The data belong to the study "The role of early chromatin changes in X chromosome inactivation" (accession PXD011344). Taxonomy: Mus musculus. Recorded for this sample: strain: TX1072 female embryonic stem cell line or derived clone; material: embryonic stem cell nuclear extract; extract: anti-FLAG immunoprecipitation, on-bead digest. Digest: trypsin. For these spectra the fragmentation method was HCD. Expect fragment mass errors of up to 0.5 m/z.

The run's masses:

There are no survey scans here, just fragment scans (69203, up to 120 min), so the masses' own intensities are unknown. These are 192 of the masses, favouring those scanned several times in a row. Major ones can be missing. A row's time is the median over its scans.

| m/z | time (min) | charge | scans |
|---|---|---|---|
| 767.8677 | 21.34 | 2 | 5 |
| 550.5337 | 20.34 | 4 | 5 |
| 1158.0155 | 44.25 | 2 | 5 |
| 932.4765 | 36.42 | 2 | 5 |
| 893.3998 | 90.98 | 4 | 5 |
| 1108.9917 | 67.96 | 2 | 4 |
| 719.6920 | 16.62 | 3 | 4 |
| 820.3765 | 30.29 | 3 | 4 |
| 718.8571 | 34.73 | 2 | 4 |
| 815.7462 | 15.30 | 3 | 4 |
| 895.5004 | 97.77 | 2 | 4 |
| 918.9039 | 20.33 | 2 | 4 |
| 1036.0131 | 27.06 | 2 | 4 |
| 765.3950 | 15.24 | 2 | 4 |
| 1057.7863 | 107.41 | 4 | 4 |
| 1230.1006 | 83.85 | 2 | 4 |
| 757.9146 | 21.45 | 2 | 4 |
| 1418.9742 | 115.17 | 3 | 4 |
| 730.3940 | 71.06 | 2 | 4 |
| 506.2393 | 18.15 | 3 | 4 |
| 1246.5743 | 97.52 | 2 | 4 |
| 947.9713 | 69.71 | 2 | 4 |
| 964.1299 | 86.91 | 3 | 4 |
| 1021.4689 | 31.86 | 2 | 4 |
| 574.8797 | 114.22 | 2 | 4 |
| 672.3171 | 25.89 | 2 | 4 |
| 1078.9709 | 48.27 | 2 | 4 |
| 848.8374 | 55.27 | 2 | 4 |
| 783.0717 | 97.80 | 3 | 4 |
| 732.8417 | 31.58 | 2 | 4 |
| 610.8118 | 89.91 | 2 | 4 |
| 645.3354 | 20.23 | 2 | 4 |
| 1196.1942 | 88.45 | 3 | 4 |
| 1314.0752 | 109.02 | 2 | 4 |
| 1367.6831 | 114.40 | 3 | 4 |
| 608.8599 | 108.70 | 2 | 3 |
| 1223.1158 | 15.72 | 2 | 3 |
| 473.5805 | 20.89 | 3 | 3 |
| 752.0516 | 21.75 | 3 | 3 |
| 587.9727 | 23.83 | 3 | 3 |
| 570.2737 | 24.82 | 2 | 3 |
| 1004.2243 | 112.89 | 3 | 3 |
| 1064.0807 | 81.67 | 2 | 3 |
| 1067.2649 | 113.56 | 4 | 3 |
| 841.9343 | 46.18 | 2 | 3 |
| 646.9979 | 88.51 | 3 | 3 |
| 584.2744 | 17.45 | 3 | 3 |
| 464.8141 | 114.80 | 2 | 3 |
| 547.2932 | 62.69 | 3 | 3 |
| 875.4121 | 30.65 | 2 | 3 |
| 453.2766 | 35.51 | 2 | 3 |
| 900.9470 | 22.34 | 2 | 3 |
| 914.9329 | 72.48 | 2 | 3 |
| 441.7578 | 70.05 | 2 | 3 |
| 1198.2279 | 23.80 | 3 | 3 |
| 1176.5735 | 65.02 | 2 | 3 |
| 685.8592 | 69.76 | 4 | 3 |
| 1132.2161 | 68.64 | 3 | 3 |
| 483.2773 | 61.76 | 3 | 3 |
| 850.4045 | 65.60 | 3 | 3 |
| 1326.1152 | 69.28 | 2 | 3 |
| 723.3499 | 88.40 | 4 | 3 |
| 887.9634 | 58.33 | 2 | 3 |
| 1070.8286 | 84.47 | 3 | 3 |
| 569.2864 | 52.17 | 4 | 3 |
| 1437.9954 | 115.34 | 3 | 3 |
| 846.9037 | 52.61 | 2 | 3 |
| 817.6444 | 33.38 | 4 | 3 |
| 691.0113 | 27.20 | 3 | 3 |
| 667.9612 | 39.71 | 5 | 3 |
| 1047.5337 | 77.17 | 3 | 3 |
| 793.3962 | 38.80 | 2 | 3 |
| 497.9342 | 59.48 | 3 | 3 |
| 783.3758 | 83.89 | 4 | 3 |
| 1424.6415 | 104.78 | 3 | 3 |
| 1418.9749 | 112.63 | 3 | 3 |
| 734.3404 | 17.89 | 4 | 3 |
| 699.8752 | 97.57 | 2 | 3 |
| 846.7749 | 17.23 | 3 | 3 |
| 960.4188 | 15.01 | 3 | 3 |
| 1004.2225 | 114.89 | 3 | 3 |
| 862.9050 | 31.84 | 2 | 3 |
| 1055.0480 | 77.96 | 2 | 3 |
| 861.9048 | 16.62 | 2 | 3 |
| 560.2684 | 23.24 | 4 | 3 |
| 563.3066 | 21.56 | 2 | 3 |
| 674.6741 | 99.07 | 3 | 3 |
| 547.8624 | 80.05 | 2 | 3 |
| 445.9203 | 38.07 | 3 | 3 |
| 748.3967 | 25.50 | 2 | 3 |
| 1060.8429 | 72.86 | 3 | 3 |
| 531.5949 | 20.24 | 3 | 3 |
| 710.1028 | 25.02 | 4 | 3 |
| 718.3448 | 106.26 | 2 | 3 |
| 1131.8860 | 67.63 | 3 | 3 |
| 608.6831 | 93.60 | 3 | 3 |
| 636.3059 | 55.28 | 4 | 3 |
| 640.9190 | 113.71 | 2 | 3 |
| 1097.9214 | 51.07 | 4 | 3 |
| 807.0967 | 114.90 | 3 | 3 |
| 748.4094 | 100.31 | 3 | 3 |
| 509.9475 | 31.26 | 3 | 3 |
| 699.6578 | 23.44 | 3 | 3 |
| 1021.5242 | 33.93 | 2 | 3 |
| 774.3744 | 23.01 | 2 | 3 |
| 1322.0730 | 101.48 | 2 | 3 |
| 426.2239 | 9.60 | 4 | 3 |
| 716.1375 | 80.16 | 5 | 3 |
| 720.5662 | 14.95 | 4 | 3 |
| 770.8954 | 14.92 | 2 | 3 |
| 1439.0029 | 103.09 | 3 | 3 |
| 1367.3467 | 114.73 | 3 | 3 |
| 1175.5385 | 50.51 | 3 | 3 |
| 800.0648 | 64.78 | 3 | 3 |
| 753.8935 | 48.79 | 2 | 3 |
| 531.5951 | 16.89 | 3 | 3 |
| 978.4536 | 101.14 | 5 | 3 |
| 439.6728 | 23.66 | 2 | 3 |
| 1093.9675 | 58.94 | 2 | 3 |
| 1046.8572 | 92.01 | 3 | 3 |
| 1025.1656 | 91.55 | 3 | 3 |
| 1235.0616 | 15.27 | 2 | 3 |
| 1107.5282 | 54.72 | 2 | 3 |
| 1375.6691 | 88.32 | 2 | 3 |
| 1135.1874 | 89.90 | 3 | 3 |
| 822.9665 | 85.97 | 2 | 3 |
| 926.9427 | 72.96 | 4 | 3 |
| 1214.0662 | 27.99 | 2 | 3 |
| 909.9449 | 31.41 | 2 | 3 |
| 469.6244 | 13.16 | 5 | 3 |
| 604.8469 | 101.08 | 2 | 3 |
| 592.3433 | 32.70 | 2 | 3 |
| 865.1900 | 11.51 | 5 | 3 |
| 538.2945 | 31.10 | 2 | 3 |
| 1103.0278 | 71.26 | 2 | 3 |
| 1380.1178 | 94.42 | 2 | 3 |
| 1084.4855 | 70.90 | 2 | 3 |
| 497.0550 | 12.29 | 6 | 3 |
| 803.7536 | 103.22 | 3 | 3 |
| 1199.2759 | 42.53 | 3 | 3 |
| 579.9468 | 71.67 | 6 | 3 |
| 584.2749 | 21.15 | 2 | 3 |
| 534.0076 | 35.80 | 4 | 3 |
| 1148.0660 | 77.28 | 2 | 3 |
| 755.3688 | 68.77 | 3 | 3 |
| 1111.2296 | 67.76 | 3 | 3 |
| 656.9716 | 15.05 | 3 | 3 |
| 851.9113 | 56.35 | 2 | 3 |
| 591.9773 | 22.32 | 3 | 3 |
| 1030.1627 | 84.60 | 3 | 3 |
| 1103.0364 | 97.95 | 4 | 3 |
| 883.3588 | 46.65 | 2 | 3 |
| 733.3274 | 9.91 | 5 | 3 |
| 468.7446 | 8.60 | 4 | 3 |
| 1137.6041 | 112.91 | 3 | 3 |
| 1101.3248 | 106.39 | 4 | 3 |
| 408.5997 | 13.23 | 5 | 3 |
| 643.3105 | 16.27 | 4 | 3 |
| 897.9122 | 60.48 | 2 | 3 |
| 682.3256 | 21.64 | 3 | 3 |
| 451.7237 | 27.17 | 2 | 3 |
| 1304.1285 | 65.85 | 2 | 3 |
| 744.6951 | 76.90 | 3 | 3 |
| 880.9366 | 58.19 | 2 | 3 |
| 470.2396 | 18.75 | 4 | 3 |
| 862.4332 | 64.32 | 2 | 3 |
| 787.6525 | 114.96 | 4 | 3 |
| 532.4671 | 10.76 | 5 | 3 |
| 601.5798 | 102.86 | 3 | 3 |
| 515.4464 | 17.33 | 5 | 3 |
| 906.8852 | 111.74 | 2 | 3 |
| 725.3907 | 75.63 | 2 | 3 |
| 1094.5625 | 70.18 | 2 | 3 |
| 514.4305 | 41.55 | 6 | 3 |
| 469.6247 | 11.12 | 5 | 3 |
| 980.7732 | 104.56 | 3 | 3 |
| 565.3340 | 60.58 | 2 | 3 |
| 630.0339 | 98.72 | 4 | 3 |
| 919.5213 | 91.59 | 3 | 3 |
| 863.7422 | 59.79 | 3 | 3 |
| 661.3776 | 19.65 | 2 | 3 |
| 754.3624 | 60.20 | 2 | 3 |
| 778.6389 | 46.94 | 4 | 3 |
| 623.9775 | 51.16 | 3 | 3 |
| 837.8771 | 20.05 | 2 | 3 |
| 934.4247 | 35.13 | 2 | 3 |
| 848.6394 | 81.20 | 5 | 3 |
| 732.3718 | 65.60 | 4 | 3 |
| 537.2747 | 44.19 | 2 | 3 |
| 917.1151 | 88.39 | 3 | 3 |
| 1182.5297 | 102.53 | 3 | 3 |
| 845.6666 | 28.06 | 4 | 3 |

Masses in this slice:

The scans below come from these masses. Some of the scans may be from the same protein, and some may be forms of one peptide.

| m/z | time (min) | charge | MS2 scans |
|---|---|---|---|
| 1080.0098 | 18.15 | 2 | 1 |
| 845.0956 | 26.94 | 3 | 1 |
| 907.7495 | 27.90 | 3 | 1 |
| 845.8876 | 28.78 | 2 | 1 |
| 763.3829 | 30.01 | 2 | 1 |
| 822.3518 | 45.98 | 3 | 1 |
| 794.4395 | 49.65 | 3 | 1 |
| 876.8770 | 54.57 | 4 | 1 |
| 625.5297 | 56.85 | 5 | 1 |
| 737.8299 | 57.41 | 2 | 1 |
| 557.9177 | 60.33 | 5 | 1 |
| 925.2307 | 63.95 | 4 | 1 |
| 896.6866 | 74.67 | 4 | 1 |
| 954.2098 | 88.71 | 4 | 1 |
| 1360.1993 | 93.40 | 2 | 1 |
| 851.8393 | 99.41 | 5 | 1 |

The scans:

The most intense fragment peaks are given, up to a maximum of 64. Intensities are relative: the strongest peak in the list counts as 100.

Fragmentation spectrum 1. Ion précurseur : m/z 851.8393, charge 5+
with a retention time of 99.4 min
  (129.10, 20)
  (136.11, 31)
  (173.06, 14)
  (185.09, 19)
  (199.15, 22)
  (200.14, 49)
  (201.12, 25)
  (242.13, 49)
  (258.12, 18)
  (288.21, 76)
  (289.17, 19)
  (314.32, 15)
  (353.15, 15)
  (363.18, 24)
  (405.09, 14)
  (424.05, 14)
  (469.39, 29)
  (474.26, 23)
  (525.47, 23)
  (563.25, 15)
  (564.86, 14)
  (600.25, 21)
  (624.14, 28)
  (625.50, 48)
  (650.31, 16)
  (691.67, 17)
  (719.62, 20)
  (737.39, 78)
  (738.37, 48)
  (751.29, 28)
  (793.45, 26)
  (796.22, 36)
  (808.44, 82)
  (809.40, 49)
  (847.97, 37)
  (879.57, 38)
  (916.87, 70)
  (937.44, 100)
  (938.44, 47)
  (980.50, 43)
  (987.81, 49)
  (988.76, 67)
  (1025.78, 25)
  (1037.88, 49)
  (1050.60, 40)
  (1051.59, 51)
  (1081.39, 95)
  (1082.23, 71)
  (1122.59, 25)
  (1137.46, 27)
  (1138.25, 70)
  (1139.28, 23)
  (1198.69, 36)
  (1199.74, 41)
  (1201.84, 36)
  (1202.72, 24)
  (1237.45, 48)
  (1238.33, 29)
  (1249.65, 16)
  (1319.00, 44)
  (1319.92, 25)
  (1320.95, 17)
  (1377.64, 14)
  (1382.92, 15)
Fragment assignments: y2+ at 288.21, y11+ at 1198.69, y19++ at 1037.88, y20++ at 1081.39, y21++ at 1137.46, y22++ at 1201.84, y23++ at 1237.45, y24++ at 1319.00, y24+++ at 879.57, y25++ at 1382.92, b6+ at 737.39, b7+ at 808.44, b8+ at 937.44, b8++ at 469.39, b9+ at 1050.60, b11+ at 1249.65, b11++ at 625.50, b12+ or b24++ at 1377.64, imm. Y at 136.11, b6+ isotope at 738.37, b7+ isotope at 809.40, b8+ isotope at 938.44
Candidate sequences:
1. VHEEEIAELQAQIQYAQISVEMDVSSKPDLSAALKDIR selected as M+1 (prob. 0.98)
Protein: Neurofilament light polypeptide (Nefl, P08551)

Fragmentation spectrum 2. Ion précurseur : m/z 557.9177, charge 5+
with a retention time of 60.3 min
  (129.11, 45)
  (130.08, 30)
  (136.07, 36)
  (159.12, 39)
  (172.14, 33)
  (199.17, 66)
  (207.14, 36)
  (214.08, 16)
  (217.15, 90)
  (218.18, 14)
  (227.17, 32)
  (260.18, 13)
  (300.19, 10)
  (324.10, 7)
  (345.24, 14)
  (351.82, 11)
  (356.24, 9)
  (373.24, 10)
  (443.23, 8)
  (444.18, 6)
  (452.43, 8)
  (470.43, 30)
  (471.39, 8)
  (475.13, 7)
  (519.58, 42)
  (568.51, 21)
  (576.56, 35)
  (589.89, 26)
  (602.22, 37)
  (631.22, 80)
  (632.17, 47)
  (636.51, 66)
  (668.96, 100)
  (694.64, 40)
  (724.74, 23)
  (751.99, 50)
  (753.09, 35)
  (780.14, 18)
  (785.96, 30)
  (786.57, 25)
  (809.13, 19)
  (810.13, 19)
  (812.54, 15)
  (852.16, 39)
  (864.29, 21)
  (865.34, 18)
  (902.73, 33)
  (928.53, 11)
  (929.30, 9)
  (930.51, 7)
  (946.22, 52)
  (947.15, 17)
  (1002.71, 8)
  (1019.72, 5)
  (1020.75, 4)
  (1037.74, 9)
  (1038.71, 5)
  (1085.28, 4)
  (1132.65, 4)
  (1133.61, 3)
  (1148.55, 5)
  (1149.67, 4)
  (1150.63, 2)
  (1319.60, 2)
Fragment assignments: y2+ at 260.18, y3+ at 373.24, y4+ at 470.43, y7+ at 812.54, y9+ at 1037.74, y9++ at 519.58, y15++ at 864.29, y15+++ at 576.56, y16++ at 928.53, y19++ at 1085.28, y20+++ at 785.96, y1-H2O+ at 129.11, y4-H2O+ at 452.43, y9-H2O+ at 1019.72, b2-H2O+ at 227.17, a2+ at 217.15, y5++ or b4-H2O++ at 300.19, y3-NH3+ or y6++ at 356.24, imm. W at 159.12, y4+ isotope at 471.39, y9-H2O+ isotope at 1020.75, y9+ isotope at 1038.71
Candidate sequences:
1. MIWWANKEPRPPLEPQTIKPILK (prob. 0.99)
Protein: Stalled ribosome sensor GCN1 (Gcn1, E9PVA8)

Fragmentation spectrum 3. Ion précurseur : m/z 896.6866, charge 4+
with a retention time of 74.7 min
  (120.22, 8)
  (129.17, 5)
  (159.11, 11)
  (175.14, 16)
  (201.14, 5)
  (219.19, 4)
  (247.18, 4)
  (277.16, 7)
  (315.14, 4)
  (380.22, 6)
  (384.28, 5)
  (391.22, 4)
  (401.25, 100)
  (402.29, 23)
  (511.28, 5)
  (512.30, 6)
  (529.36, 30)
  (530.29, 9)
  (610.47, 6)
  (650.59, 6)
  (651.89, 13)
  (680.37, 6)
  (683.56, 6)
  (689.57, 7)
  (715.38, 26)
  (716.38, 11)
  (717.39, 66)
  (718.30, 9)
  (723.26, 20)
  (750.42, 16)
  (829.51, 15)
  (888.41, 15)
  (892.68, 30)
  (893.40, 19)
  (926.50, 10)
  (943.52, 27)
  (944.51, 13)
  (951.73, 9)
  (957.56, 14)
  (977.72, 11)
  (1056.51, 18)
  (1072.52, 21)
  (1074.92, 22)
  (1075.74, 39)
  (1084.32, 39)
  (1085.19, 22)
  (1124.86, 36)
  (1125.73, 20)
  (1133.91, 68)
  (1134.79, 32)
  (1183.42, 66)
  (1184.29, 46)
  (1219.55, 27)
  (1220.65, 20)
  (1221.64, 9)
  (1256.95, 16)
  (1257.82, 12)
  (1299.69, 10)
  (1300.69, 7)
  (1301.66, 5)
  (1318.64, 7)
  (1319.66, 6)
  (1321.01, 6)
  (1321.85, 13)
Fragment assignments: y1+ at 175.14, y3+ at 401.25, y3++ at 201.14, y4+ at 529.36, y5+ at 715.38, y6+ at 829.51, y7+ at 943.52, y8+ at 1072.52, y9+ at 1219.55, y9++ at 610.47, y10+ at 1318.64, b18+++ at 651.89, b20++ at 1084.32, b20+++ at 723.26, b21++ at 1133.91, b22++ at 1183.42, b23++ at 1256.95, y3-NH3+ at 384.28, y4-H2O+ at 511.28, y4-NH3+ at 512.30, y7-NH3+ at 926.50, b7-NH3+ at 680.37, b21-H2O++ at 1124.86, imm. F at 120.22, imm. W at 159.11, y3+ isotope at 402.29, y4+ isotope at 530.29, y5+ isotope at 716.38, y7+ isotope at 944.51, y9+ isotope at 1220.65, y10+ isotope at 1319.66
Candidate sequences:
1. GSNGAFYKGFIKDVHEDSLTVVFENNWQPER (prob. 0.90)
Protein: RNA-binding protein FXR1 (Fxr1, Q61584)

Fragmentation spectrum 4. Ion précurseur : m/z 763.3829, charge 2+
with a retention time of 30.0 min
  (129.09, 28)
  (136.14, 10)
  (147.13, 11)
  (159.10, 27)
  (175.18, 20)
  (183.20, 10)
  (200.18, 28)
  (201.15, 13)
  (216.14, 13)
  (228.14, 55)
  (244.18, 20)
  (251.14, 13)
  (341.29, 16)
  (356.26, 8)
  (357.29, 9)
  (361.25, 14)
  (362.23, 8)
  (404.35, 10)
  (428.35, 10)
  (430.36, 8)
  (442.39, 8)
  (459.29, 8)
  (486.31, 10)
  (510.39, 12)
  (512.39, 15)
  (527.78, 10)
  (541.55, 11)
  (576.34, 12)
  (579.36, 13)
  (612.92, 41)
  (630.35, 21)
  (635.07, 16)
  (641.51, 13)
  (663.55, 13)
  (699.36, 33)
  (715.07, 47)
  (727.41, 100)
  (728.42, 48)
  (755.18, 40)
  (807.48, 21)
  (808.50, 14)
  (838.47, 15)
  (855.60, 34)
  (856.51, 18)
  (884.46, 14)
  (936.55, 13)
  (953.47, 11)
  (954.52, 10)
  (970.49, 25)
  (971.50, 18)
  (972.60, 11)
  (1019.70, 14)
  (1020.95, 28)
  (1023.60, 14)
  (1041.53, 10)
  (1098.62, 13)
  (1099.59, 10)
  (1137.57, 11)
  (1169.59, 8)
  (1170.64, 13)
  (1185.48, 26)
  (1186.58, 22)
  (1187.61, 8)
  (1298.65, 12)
Fragment assignments: y1+ at 175.18, y3+ at 361.25, y6+ at 630.35, y7+ at 727.41, y8+ at 855.60, y9+ at 970.49, y10+ at 1098.62, y11+ at 1185.48, y12+ at 1298.65, b2+ at 228.14, b3+ at 341.29, y4-NH3+ at 459.29, y8-NH3+ at 838.47, y9-NH3+ at 953.47, a2+ at 200.18, a11+ at 1137.57, b4+ or y8++ at 428.35, y7+ isotope at 728.42, y8+ isotope at 856.51, y9+ isotope at 971.50, y10+ isotope at 1099.59, y11+ isotope at 1186.58
Candidate sequences:
1. LNLSQDQPPGDSVR (prob. 0.99)
Protein: Centromere protein J (Cpap, A0A2R8VK38)

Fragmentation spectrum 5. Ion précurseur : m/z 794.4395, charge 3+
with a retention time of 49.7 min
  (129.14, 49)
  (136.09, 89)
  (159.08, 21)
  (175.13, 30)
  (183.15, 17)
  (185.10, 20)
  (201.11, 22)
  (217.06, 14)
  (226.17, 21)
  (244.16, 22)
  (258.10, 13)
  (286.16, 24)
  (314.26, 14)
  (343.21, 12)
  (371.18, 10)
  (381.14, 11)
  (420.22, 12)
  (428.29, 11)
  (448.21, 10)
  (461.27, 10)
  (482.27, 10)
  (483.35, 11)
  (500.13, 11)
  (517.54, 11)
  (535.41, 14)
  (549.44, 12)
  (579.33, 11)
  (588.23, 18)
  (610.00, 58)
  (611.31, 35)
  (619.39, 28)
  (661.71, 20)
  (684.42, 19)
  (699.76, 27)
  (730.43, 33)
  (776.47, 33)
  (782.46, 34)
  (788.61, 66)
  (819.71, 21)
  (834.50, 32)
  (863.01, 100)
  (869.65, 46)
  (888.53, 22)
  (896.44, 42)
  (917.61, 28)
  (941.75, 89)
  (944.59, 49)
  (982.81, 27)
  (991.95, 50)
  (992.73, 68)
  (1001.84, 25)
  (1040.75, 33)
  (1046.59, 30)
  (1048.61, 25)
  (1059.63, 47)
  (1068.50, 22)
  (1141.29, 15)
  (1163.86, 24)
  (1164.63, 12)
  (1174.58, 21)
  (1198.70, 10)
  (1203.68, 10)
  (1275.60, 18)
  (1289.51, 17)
Fragment assignments: y1+ at 175.13, y8++ at 428.29, y16++ at 869.65, y19++ at 991.95, y20++ at 1048.61, y20+++ at 699.76, b3+ at 286.16, y4-NH3+ at 483.35, b4-H2O+ at 381.14, a2+ at 159.08, a3+ at 258.10, a4+ or b8++ at 371.18, b5-H2O+ or y4-H2O+ at 482.27, b5+ or y4+ at 500.13, b12-H2O++ or y12-H2O++ at 619.39, y18++ or b19++ at 941.75, p-H2O+++ at 788.61
Candidate sequences:
1. EGVLTGSPEQKEEAAKGLGLVIR (prob. 0.90)
Protein: Stalled ribosome sensor GCN1 (Gcn1, E9PVA8)

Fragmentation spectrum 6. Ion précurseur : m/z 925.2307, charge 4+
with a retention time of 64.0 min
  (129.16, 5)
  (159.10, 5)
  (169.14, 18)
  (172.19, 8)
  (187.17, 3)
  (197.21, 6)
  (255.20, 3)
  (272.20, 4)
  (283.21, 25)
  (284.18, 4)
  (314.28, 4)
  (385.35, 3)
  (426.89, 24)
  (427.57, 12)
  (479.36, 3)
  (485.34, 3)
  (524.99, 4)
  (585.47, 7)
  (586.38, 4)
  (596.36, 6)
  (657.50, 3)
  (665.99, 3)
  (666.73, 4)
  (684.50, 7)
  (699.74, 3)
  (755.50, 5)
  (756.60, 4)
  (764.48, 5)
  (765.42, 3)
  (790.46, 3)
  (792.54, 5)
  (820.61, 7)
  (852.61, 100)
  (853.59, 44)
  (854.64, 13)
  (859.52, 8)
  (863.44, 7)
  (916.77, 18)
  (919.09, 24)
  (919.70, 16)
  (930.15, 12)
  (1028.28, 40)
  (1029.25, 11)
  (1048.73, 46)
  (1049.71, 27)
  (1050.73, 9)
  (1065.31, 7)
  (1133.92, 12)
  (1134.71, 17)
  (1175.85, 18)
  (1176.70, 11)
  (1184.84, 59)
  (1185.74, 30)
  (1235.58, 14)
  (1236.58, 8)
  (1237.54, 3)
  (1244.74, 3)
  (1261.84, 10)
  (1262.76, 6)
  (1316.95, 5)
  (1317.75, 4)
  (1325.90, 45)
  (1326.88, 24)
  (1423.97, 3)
Fragment assignments: y2+ at 272.20, y3+ at 385.35, y5+ at 585.47, y6+ at 684.50, y7+ at 755.50, y8+ at 852.61, y8++ at 426.89, y10+ at 1048.73, y10++ at 524.99, b8+ at 764.48, b9+ at 863.44, b12+ at 1235.58, b17++ at 930.15, b19++ at 1028.28, b21++ at 1133.92, b22++ at 1184.84, b24++ at 1261.84, b25++ at 1325.90, b26+++ at 916.77, b27++ at 1423.97, y2-NH3+ at 255.20, y8+ isotope at 853.59, y10+ isotope at 1049.71, b12+ isotope at 1236.58
Candidate sequences:
1. KSSTSSGEVQEDPQELRPVPDTPGQPVPAVSLLPR (prob. 0.99)
Protein: NUAK family SNF1-like kinase 2 (Nuak2, Q8BZN4)

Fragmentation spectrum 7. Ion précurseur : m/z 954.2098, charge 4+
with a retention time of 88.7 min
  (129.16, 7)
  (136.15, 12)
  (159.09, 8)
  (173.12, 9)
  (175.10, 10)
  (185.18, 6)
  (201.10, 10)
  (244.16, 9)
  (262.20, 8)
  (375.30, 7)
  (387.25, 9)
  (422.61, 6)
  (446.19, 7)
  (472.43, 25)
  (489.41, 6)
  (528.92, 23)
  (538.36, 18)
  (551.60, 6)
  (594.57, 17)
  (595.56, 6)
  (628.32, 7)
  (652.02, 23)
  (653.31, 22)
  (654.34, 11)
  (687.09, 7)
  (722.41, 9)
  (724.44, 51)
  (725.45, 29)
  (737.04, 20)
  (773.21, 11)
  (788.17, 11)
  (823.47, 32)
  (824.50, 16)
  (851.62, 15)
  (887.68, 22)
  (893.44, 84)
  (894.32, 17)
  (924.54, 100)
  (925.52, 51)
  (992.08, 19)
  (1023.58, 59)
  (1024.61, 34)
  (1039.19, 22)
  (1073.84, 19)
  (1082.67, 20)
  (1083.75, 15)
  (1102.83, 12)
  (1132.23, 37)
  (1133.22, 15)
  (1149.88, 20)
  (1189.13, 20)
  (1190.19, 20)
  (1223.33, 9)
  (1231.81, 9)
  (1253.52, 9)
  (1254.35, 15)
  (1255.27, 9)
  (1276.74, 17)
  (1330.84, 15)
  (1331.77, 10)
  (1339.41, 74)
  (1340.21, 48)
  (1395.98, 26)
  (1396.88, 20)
Fragment assignments: y1+ at 175.10, y2+ at 262.20, y3+ at 375.30, y4+ at 538.36, y5+ at 653.31, y6+ at 724.44, y7+ at 823.47, y8+ at 924.54, y9+ at 1023.58, b6++ at 387.25, b7++ at 422.61, b8++ at 472.43, b9++ at 528.92, b10++ at 594.57, b11++ at 652.02, b13++ at 737.04, b19++ at 1039.19, b20++ at 1082.67, b21++ at 1132.23, b22++ at 1189.13, b23++ at 1253.52, b25++ at 1339.41, b25+++ at 893.44, y2-H2O+ at 244.16, b25-H2O++ at 1330.84, a1+ at 129.16, imm. Y at 136.15, y5+ isotope at 654.34, y6+ isotope at 725.45, y7+ isotope at 824.50, y8+ isotope at 925.52, y9+ isotope at 1024.61
Candidate sequences:
1. RRTDEDAVLMDGLTESDTASVNEN[Deamidated]GLVTVADYISR (prob. 0.65)
2. RRTDEDAVLMDGLTESDTASVNENGLVTVADYISR selected as M+1 (prob. 0.20)
3. RRTDEDAVLMDGLTESDTASVN[Deamidated]ENGLVTVADYISR (prob. 0.10)
Protein: a variant or close relative of RNA-binding protein FXR1 (Fxr1, Q61584)

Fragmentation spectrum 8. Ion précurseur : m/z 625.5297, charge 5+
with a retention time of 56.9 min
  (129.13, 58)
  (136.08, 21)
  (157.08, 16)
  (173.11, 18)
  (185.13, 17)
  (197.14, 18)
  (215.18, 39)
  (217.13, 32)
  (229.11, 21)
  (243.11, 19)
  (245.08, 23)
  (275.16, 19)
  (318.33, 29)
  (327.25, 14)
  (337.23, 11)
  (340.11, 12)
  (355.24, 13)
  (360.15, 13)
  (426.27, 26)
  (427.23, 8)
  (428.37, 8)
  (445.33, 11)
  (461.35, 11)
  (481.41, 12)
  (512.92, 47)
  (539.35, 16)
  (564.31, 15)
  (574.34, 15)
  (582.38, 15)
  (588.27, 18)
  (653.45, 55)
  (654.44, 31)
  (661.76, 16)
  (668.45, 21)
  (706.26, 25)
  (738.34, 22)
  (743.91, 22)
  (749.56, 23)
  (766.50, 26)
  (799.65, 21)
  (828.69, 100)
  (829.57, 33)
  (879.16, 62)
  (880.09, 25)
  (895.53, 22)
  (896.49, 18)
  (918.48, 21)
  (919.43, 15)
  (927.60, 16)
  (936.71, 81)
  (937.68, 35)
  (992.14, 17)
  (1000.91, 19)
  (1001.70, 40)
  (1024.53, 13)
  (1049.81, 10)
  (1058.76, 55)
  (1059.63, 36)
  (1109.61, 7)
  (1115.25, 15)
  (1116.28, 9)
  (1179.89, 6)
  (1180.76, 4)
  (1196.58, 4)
Fragment assignments: y2+ at 275.16, y4+ at 445.33, y5+ at 574.34, y9+ at 918.48, y15++ at 828.69, y16++ at 879.16, y17++ at 936.71, y18++ at 1000.91, y19++ at 1058.76, y19+++ at 706.26, y20++ at 1115.25, y20+++ at 743.91, y21++ at 1179.89, b5+ at 481.41, b6+ at 582.38, b7+ at 653.45, b7++ at 327.25, b8+ at 766.50, b9+ at 895.53, b22++ at 1196.58, y1-H2O+ at 129.13, y18-H2O++ at 992.14, b6-H2O+ at 564.31, imm. Y at 136.08, b7+ isotope at 654.44, y9+ isotope at 919.43
Candidate sequences:
1. KVPGVTAIELDEDTGTFRIYGESAEAVKK (prob. 0.99)
Protein: RNA-binding protein FXR1 (Fxr1, Q61584)

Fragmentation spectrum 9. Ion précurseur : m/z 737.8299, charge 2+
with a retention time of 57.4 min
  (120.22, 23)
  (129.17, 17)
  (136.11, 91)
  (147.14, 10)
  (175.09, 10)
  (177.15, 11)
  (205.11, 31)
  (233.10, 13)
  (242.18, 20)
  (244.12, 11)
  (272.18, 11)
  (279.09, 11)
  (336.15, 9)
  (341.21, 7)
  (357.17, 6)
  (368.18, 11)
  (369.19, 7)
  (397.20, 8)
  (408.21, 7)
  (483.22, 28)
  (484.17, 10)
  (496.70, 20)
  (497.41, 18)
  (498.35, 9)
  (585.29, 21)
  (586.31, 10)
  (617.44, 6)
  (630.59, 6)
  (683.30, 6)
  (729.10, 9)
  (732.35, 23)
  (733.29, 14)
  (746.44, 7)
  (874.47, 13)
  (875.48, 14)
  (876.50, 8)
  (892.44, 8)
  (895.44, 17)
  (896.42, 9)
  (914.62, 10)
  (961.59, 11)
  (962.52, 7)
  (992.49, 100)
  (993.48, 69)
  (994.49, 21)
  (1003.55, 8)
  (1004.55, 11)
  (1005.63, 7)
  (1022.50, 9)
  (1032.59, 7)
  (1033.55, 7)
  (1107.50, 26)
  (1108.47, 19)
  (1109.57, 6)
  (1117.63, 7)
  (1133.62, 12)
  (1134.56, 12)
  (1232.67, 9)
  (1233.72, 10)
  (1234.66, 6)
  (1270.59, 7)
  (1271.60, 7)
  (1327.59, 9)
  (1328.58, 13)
Fragment assignments: y1+ at 147.14, y3+ at 397.20, y5+ at 585.29, y6+ at 732.35, y7+ at 895.44, y8+ at 992.49, y8++ at 496.70, y9+ at 1107.50, y10+ at 1270.59, y11+ at 1327.59, b2+ at 205.11, b3+ at 368.18, b4+ at 483.22, b11+ at 1328.58, y1-H2O+ at 129.17, a2+ at 177.15, p-H2O++ at 729.10, imm. Y at 136.11, b4+ isotope at 484.17, y5+ isotope at 586.31, y6+ isotope at 733.29, y7+ isotope at 896.42, y8+ isotope at 993.48, y9+ isotope at 1108.47, y10+ isotope at 1271.60
Candidate sequences:
1. FGYDPYFSTSYK (prob. 0.99)
Protein: Neurofilament light polypeptide (Nefl, P08551)

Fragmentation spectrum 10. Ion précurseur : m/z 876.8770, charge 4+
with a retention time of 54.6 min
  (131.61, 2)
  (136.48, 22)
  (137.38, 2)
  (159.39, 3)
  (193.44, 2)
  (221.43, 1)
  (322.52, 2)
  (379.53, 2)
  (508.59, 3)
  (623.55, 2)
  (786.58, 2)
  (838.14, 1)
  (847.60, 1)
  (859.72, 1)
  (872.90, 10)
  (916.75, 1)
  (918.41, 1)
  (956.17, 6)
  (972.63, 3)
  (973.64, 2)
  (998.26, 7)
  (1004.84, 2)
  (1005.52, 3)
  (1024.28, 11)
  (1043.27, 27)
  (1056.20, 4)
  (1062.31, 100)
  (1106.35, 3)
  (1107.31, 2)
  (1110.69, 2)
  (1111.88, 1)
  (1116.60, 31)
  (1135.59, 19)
Fragment assignments: y4+ at 508.59, y8+ at 972.63, y17++ at 1062.31, y24+++ at 1004.84, b2+ at 159.39, b3+ at 322.52, imm. Y at 136.48, y8+ isotope at 973.64
Candidate sequences:
1. TGYGGGFNERENVEYIEREESDGEYDEFGR selected as M+1 (prob. 0.50)
2. TGYGGGFNER[Deamidated]ENVEYIEREESDGEYDEFGR (prob. 0.05)
3. TGYGGGFNERENVEYIER[Deamidated]EESDGEYDEFGR (prob. 0.05)
4. TGYGGGFN[Deamidated]ERENVEYIEREESDGEYDEFGR (prob. 0.05)
5. none of these (prob. 0.35)
Protein: Zinc finger Ran-binding domain-containing protein 2 (Zranb2, Q9R020), if the peptide is right

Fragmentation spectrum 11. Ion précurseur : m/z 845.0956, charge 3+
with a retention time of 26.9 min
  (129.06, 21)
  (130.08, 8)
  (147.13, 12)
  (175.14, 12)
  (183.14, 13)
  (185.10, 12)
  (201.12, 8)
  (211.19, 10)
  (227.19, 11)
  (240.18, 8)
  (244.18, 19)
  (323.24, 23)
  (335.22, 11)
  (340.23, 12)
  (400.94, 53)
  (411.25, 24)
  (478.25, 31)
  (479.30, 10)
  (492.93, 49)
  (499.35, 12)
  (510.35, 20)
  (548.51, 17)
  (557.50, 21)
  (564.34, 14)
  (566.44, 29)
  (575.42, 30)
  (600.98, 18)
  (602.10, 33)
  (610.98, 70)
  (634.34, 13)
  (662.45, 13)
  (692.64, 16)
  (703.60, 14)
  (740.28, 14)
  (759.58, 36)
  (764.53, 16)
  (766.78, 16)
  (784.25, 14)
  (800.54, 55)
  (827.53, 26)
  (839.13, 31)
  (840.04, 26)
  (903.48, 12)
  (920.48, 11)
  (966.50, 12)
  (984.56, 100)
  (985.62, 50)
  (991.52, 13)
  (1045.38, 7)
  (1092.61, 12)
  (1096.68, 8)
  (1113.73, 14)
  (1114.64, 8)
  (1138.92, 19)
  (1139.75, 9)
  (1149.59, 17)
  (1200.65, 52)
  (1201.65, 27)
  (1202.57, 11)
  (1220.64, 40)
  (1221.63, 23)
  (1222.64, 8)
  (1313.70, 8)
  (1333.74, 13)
Fragment assignments: y1+ at 147.13, y4+ at 478.25, y7+ at 800.54, y7++ at 400.94, y9+ at 984.56, y9++ at 492.93, y10+ at 1113.73, y10++ at 557.50, y11+ at 1200.65, y11++ at 600.98, y12+ at 1313.70, b2+ at 244.18, b6+ at 662.45, b10+ at 991.52, b11+ at 1092.61, b12+ at 1149.59, b12++ at 575.42, b13+ at 1220.64, b13++ at 610.98, b14+ at 1333.74, y1-H2O+ at 129.06, y9-H2O+ at 966.50, y10-NH3+ at 1096.68, b2-NH3+ at 227.19, b3-H2O+ at 323.24, b13-H2O++ at 602.10, a6+ at 634.34, p-H2O+++ at 839.13, y4+ isotope at 479.30, y9+ isotope at 985.62, y10+ isotope at 1114.64, y11+ isotope at 1201.65, b13+ isotope at 1221.63
Candidate sequences:
1. SRPYSAGTNGTGAISEPSPPKPSFK (prob. 0.99)
Protein: Spermatogenesis-associated serine-rich protein 2 (Spats2, Q8K1N4)

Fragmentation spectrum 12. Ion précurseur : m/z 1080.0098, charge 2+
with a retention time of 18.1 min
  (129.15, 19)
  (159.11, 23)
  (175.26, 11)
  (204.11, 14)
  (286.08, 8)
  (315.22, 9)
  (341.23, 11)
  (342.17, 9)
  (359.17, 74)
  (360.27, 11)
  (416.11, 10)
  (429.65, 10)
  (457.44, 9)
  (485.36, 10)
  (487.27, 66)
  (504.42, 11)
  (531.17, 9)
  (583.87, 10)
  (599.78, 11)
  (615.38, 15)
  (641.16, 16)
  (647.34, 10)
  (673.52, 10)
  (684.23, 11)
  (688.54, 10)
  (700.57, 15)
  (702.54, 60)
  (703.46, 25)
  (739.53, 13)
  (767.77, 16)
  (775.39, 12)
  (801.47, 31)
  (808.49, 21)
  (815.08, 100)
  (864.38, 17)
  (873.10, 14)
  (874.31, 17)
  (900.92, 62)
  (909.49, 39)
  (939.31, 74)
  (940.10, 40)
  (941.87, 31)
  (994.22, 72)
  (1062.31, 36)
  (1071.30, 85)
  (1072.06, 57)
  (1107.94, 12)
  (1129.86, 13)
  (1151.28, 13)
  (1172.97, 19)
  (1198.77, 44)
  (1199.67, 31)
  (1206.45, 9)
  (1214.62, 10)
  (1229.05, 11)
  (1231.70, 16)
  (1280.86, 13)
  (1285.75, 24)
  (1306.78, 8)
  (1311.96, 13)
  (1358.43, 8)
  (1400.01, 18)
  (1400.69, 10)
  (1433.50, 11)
Fragment assignments: y1+ at 175.26, y4+ at 487.27, y5+ at 615.38, y6+ at 702.54, y7+ at 801.47, y11+ at 1198.77, y11++ at 599.78, y12+ at 1285.75, y13++ at 700.57, y16++ at 815.08, y19++ at 994.22, b4+ at 416.11, b5+ at 531.17, b9+ at 874.31, b14+ at 1358.43, b3-H2O+ or y3-H2O+ at 341.23, y3+ or b3+ at 359.17, y18++ or b18++ at 900.92, p-H2O++ at 1071.30, imm. W at 159.11, y6+ isotope at 703.46, y11+ isotope at 1199.67
Candidate sequences:
1. ATWGDGGDNSPSNVVSKQPSR (prob. 0.99)
Protein: Synaptosomal-associated protein 23 (Snap23, O09044)

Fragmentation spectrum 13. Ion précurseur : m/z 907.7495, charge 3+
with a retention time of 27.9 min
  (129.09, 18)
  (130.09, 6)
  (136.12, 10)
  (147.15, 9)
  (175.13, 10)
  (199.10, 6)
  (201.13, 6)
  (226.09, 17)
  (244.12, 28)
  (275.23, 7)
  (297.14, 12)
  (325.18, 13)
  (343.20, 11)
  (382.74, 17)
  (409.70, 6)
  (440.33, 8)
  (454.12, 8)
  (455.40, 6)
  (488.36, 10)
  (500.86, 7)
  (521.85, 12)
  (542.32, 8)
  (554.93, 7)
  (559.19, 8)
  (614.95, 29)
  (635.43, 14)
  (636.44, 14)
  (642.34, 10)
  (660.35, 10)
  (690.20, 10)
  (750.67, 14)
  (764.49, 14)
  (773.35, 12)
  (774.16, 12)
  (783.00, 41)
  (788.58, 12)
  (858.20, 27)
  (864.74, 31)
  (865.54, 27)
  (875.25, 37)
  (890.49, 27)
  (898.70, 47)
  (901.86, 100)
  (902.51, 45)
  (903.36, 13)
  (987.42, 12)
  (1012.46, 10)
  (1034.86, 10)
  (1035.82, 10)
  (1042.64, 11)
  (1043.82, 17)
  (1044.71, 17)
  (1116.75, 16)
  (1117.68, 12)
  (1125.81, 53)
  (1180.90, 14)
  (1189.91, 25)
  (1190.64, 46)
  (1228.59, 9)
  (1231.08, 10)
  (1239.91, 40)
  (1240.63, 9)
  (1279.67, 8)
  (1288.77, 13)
Fragment assignments: y1+ at 147.15, y2+ at 275.23, y4+ at 488.36, y6+ at 764.49, y6++ at 382.74, y7++ at 440.33, y8+ at 1042.64, y8++ at 521.85, y10+ at 1228.59, y10++ at 614.95, y16++ at 987.42, y18++ at 1125.81, y19++ at 1189.91, y20++ at 1239.91, y21+++ at 864.74, b2+ at 244.12, b3+ at 343.20, b11++ at 690.20, y1-H2O+ at 129.09, b2-H2O+ at 226.09, b3-H2O+ at 325.18, b4-NH3+ at 455.40, y5+ or b5+ at 635.43, b17++ or y17++ at 1043.82, p-H2O+++ at 901.86, imm. Y at 136.12
Candidate sequences:
1. ENVEYIEREESDGEYDEFGRKK (prob. 0.99)
Protein: Zinc finger Ran-binding domain-containing protein 2 (Zranb2, Q9R020)

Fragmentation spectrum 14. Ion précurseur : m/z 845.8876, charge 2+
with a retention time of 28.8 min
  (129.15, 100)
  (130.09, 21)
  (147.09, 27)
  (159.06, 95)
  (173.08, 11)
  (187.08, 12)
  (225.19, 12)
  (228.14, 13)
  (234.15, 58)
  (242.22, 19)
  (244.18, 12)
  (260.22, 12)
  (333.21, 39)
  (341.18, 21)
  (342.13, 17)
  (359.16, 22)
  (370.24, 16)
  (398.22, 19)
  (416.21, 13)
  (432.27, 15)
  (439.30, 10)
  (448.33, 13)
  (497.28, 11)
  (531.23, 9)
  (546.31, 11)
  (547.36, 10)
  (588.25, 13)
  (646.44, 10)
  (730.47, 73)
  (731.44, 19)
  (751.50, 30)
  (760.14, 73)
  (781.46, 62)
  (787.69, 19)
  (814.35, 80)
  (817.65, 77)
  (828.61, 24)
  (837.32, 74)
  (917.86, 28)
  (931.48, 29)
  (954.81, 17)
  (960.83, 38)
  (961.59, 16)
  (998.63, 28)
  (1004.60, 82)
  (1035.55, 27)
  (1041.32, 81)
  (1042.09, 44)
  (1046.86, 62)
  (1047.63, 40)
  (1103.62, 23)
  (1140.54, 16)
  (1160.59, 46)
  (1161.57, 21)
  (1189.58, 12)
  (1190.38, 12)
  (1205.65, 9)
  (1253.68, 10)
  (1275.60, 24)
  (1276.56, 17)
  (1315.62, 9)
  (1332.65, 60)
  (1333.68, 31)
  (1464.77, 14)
Against scan 12, this peptide measures about 468.24 Da lighter. The peaks in common include scan 12's b4+ and b5+. Shifted by that mass: that scan's y5+ to 147.09 (y1+ here), y6+ to 234.15 (y2+ here), y7+ to 333.21 (y3+ here), y11+ to 730.47 (y7+ here), y12+ to 817.65 (y8+ here).
Fragment assignments: y1+ at 147.09, y2+ at 234.15, y3+ at 333.21, y4+ at 432.27, y5+ at 546.31, y7+ at 730.47, y8+ at 817.65, y9+ at 931.48, y11+ at 1103.62, y12+ at 1160.59, y13+ at 1275.60, y14+ at 1332.65, y15++ at 760.14, b2+ at 173.08, b3+ at 359.16, b4+ at 416.21, b5+ at 531.23, b6+ at 588.25, y1-H2O+ at 129.15, y14-NH3+ at 1315.62, b3-H2O+ at 341.18, b4-H2O+ at 398.22, p-H2O++ at 837.32, imm. W at 159.06, y7+ isotope at 731.44, y12+ isotope at 1161.57, y13+ isotope at 1276.56, y14+ isotope at 1333.68
Candidate sequences:
1. ATWGDGGDNSPSNVVSK (prob. 0.99)
Protein: Synaptosomal-associated protein 23 (Snap23, O09044)

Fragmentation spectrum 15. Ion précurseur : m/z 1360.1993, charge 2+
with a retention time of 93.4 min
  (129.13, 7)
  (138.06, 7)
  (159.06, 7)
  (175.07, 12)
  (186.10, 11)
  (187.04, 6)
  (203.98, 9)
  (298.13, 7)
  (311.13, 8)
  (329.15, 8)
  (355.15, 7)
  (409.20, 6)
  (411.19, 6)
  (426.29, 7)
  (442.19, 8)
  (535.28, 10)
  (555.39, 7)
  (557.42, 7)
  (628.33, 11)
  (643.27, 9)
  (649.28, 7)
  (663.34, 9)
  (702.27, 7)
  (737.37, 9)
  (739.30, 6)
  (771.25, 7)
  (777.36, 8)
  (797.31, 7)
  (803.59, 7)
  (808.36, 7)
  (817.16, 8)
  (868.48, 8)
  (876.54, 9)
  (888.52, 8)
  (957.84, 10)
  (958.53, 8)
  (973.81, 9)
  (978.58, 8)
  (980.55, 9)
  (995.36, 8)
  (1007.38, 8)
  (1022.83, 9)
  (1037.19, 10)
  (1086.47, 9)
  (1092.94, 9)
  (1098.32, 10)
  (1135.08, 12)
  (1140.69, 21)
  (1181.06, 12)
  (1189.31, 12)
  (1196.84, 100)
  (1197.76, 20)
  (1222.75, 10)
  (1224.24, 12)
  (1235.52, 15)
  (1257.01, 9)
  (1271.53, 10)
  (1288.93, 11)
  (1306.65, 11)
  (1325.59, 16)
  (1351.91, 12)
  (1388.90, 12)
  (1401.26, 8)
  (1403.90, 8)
Fragment assignments: nothing assigned
Candidate sequences: unidentified

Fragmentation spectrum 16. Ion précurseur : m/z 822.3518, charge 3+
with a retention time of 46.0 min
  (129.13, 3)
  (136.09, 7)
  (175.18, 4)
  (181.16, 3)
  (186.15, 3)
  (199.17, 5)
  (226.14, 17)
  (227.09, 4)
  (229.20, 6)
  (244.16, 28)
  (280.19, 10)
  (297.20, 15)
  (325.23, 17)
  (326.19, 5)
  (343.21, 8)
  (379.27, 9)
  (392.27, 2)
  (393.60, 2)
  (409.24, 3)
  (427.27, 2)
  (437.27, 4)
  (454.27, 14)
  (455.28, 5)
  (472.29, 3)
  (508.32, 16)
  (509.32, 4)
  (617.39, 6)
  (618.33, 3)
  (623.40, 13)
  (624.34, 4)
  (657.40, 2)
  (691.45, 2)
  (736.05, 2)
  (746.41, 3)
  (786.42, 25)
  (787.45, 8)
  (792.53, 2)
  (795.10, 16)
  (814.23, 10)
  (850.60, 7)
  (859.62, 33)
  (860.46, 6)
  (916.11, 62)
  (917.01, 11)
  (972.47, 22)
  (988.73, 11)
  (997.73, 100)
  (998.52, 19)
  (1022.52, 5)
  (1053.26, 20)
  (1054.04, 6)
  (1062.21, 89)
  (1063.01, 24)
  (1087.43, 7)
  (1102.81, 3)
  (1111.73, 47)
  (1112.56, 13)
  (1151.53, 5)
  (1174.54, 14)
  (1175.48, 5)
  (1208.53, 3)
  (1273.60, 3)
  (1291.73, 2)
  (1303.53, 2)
Relative to scan 13, the neutral mass is about 256.19 Da lighter. Recurring here: that scan's b2+ and b3+. Shifted by that mass, divided by the ion's charge: scan 13's y6+ to 508.32 (y4+ here), y8+ to 786.42 (y6+ here), y10+ to 972.47 (y8+ here), y16++ to 859.62 (y14++ here), y18++ to 997.73 (y16++ here).
Fragment assignments: y1+ at 175.18, y3+ at 379.27, y4+ at 508.32, y5+ at 623.40, y6+ at 786.42, y8+ at 972.47, y9+ at 1087.43, y10+ at 1174.54, y11+ at 1303.53, y13++ at 795.10, y14++ at 859.62, y15++ at 916.11, y16++ at 997.73, y17++ at 1062.21, y18++ at 1111.73, b2+ at 244.16, b3+ at 343.21, b4+ at 472.29, b10+ at 1291.73, b2-H2O+ at 226.14, b3-H2O+ at 325.23, b4-H2O+ at 454.27, b5-H2O+ at 617.39, b10-H2O+ at 1273.60, imm. Y at 136.09, y4+ isotope at 509.32, y5+ isotope at 624.34, y6+ isotope at 787.45, y10+ isotope at 1175.48
Candidate sequences:
1. ENVEYIEREESDGEYDEFGR (prob. 0.99)
Protein: Zinc finger Ran-binding domain-containing protein 2 (Zranb2, Q9R020)

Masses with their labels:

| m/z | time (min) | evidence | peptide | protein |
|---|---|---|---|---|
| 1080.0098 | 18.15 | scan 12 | ATWGDGGDNSPSNVVSKQPSR | Snap23 |
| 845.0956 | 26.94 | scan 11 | SRPYSAGTNGTGAISEPSPPKPSFK | Spats2 |
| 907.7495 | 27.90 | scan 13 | ENVEYIEREESDGEYDEFGRKK | Zranb2 |
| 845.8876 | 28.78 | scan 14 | ATWGDGGDNSPSNVVSK | Snap23 |
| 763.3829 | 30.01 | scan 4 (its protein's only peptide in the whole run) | LNLSQDQPPGDSVR | Cpap (rests on one peptide) |
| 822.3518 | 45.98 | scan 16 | ENVEYIEREESDGEYDEFGR | Zranb2 |
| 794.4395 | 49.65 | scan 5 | EGVLTGSPEQKEEAAKGLGLVIR | Gcn1 |
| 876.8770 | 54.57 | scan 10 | TGYGGGFNERENVEYIEREESDGEYDEFGR selected as M+1 (only a guess) | Zranb2, if the peptide is right |
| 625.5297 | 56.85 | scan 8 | KVPGVTAIELDEDTGTFRIYGESAEAVKK | Fxr1 |
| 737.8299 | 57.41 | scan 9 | FGYDPYFSTSYK | Nefl |
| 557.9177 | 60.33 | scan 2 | MIWWANKEPRPPLEPQTIKPILK | Gcn1 |
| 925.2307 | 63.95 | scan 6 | KSSTSSGEVQEDPQELRPVPDTPGQPVPAVSLLPR | Nuak2 |
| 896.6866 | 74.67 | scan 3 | GSNGAFYKGFIKDVHEDSLTVVFENNWQPER | Fxr1 |
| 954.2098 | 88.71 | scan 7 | RRTDEDAVLMDGLTESDTASVNEN[Deamidated]GLVTVADYISR (modification uncertain) | a variant or close relative of Fxr1 |
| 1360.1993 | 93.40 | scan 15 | unassigned | - |
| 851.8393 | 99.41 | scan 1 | VHEEEIAELQAQIQYAQISVEMDVSSKPDLSAALKDIR selected as M+1 | Nefl |

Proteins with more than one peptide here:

- Scans 1 and 9: 2 peptides of Neurofilament light polypeptide (Nefl, P08551). These scans cover residues 4-15 and 226-263 of its 543 residues.
- Scans 2 and 5: 2 peptides of Stalled ribosome sensor GCN1 (Gcn1, E9PVA8). These scans cover residues 2270-2292 and 2573-2595 of its 2671 residues.
- Scans 3, 7 and 8: 3 peptides of RNA-binding protein FXR1 (Fxr1, Q61584) or of its close relatives.
- Scans 12 and 14: 2 peptides of Synaptosomal-associated protein 23 (Snap23, O09044). These scans cover residues 101-121 of its 210 residues.
- Scans 13 and 16: 2 peptides of Zinc finger Ran-binding domain-containing protein 2 (Zranb2, Q9R020). These scans cover residues 110-131 of its 330 residues. Scan 10 may belong here too.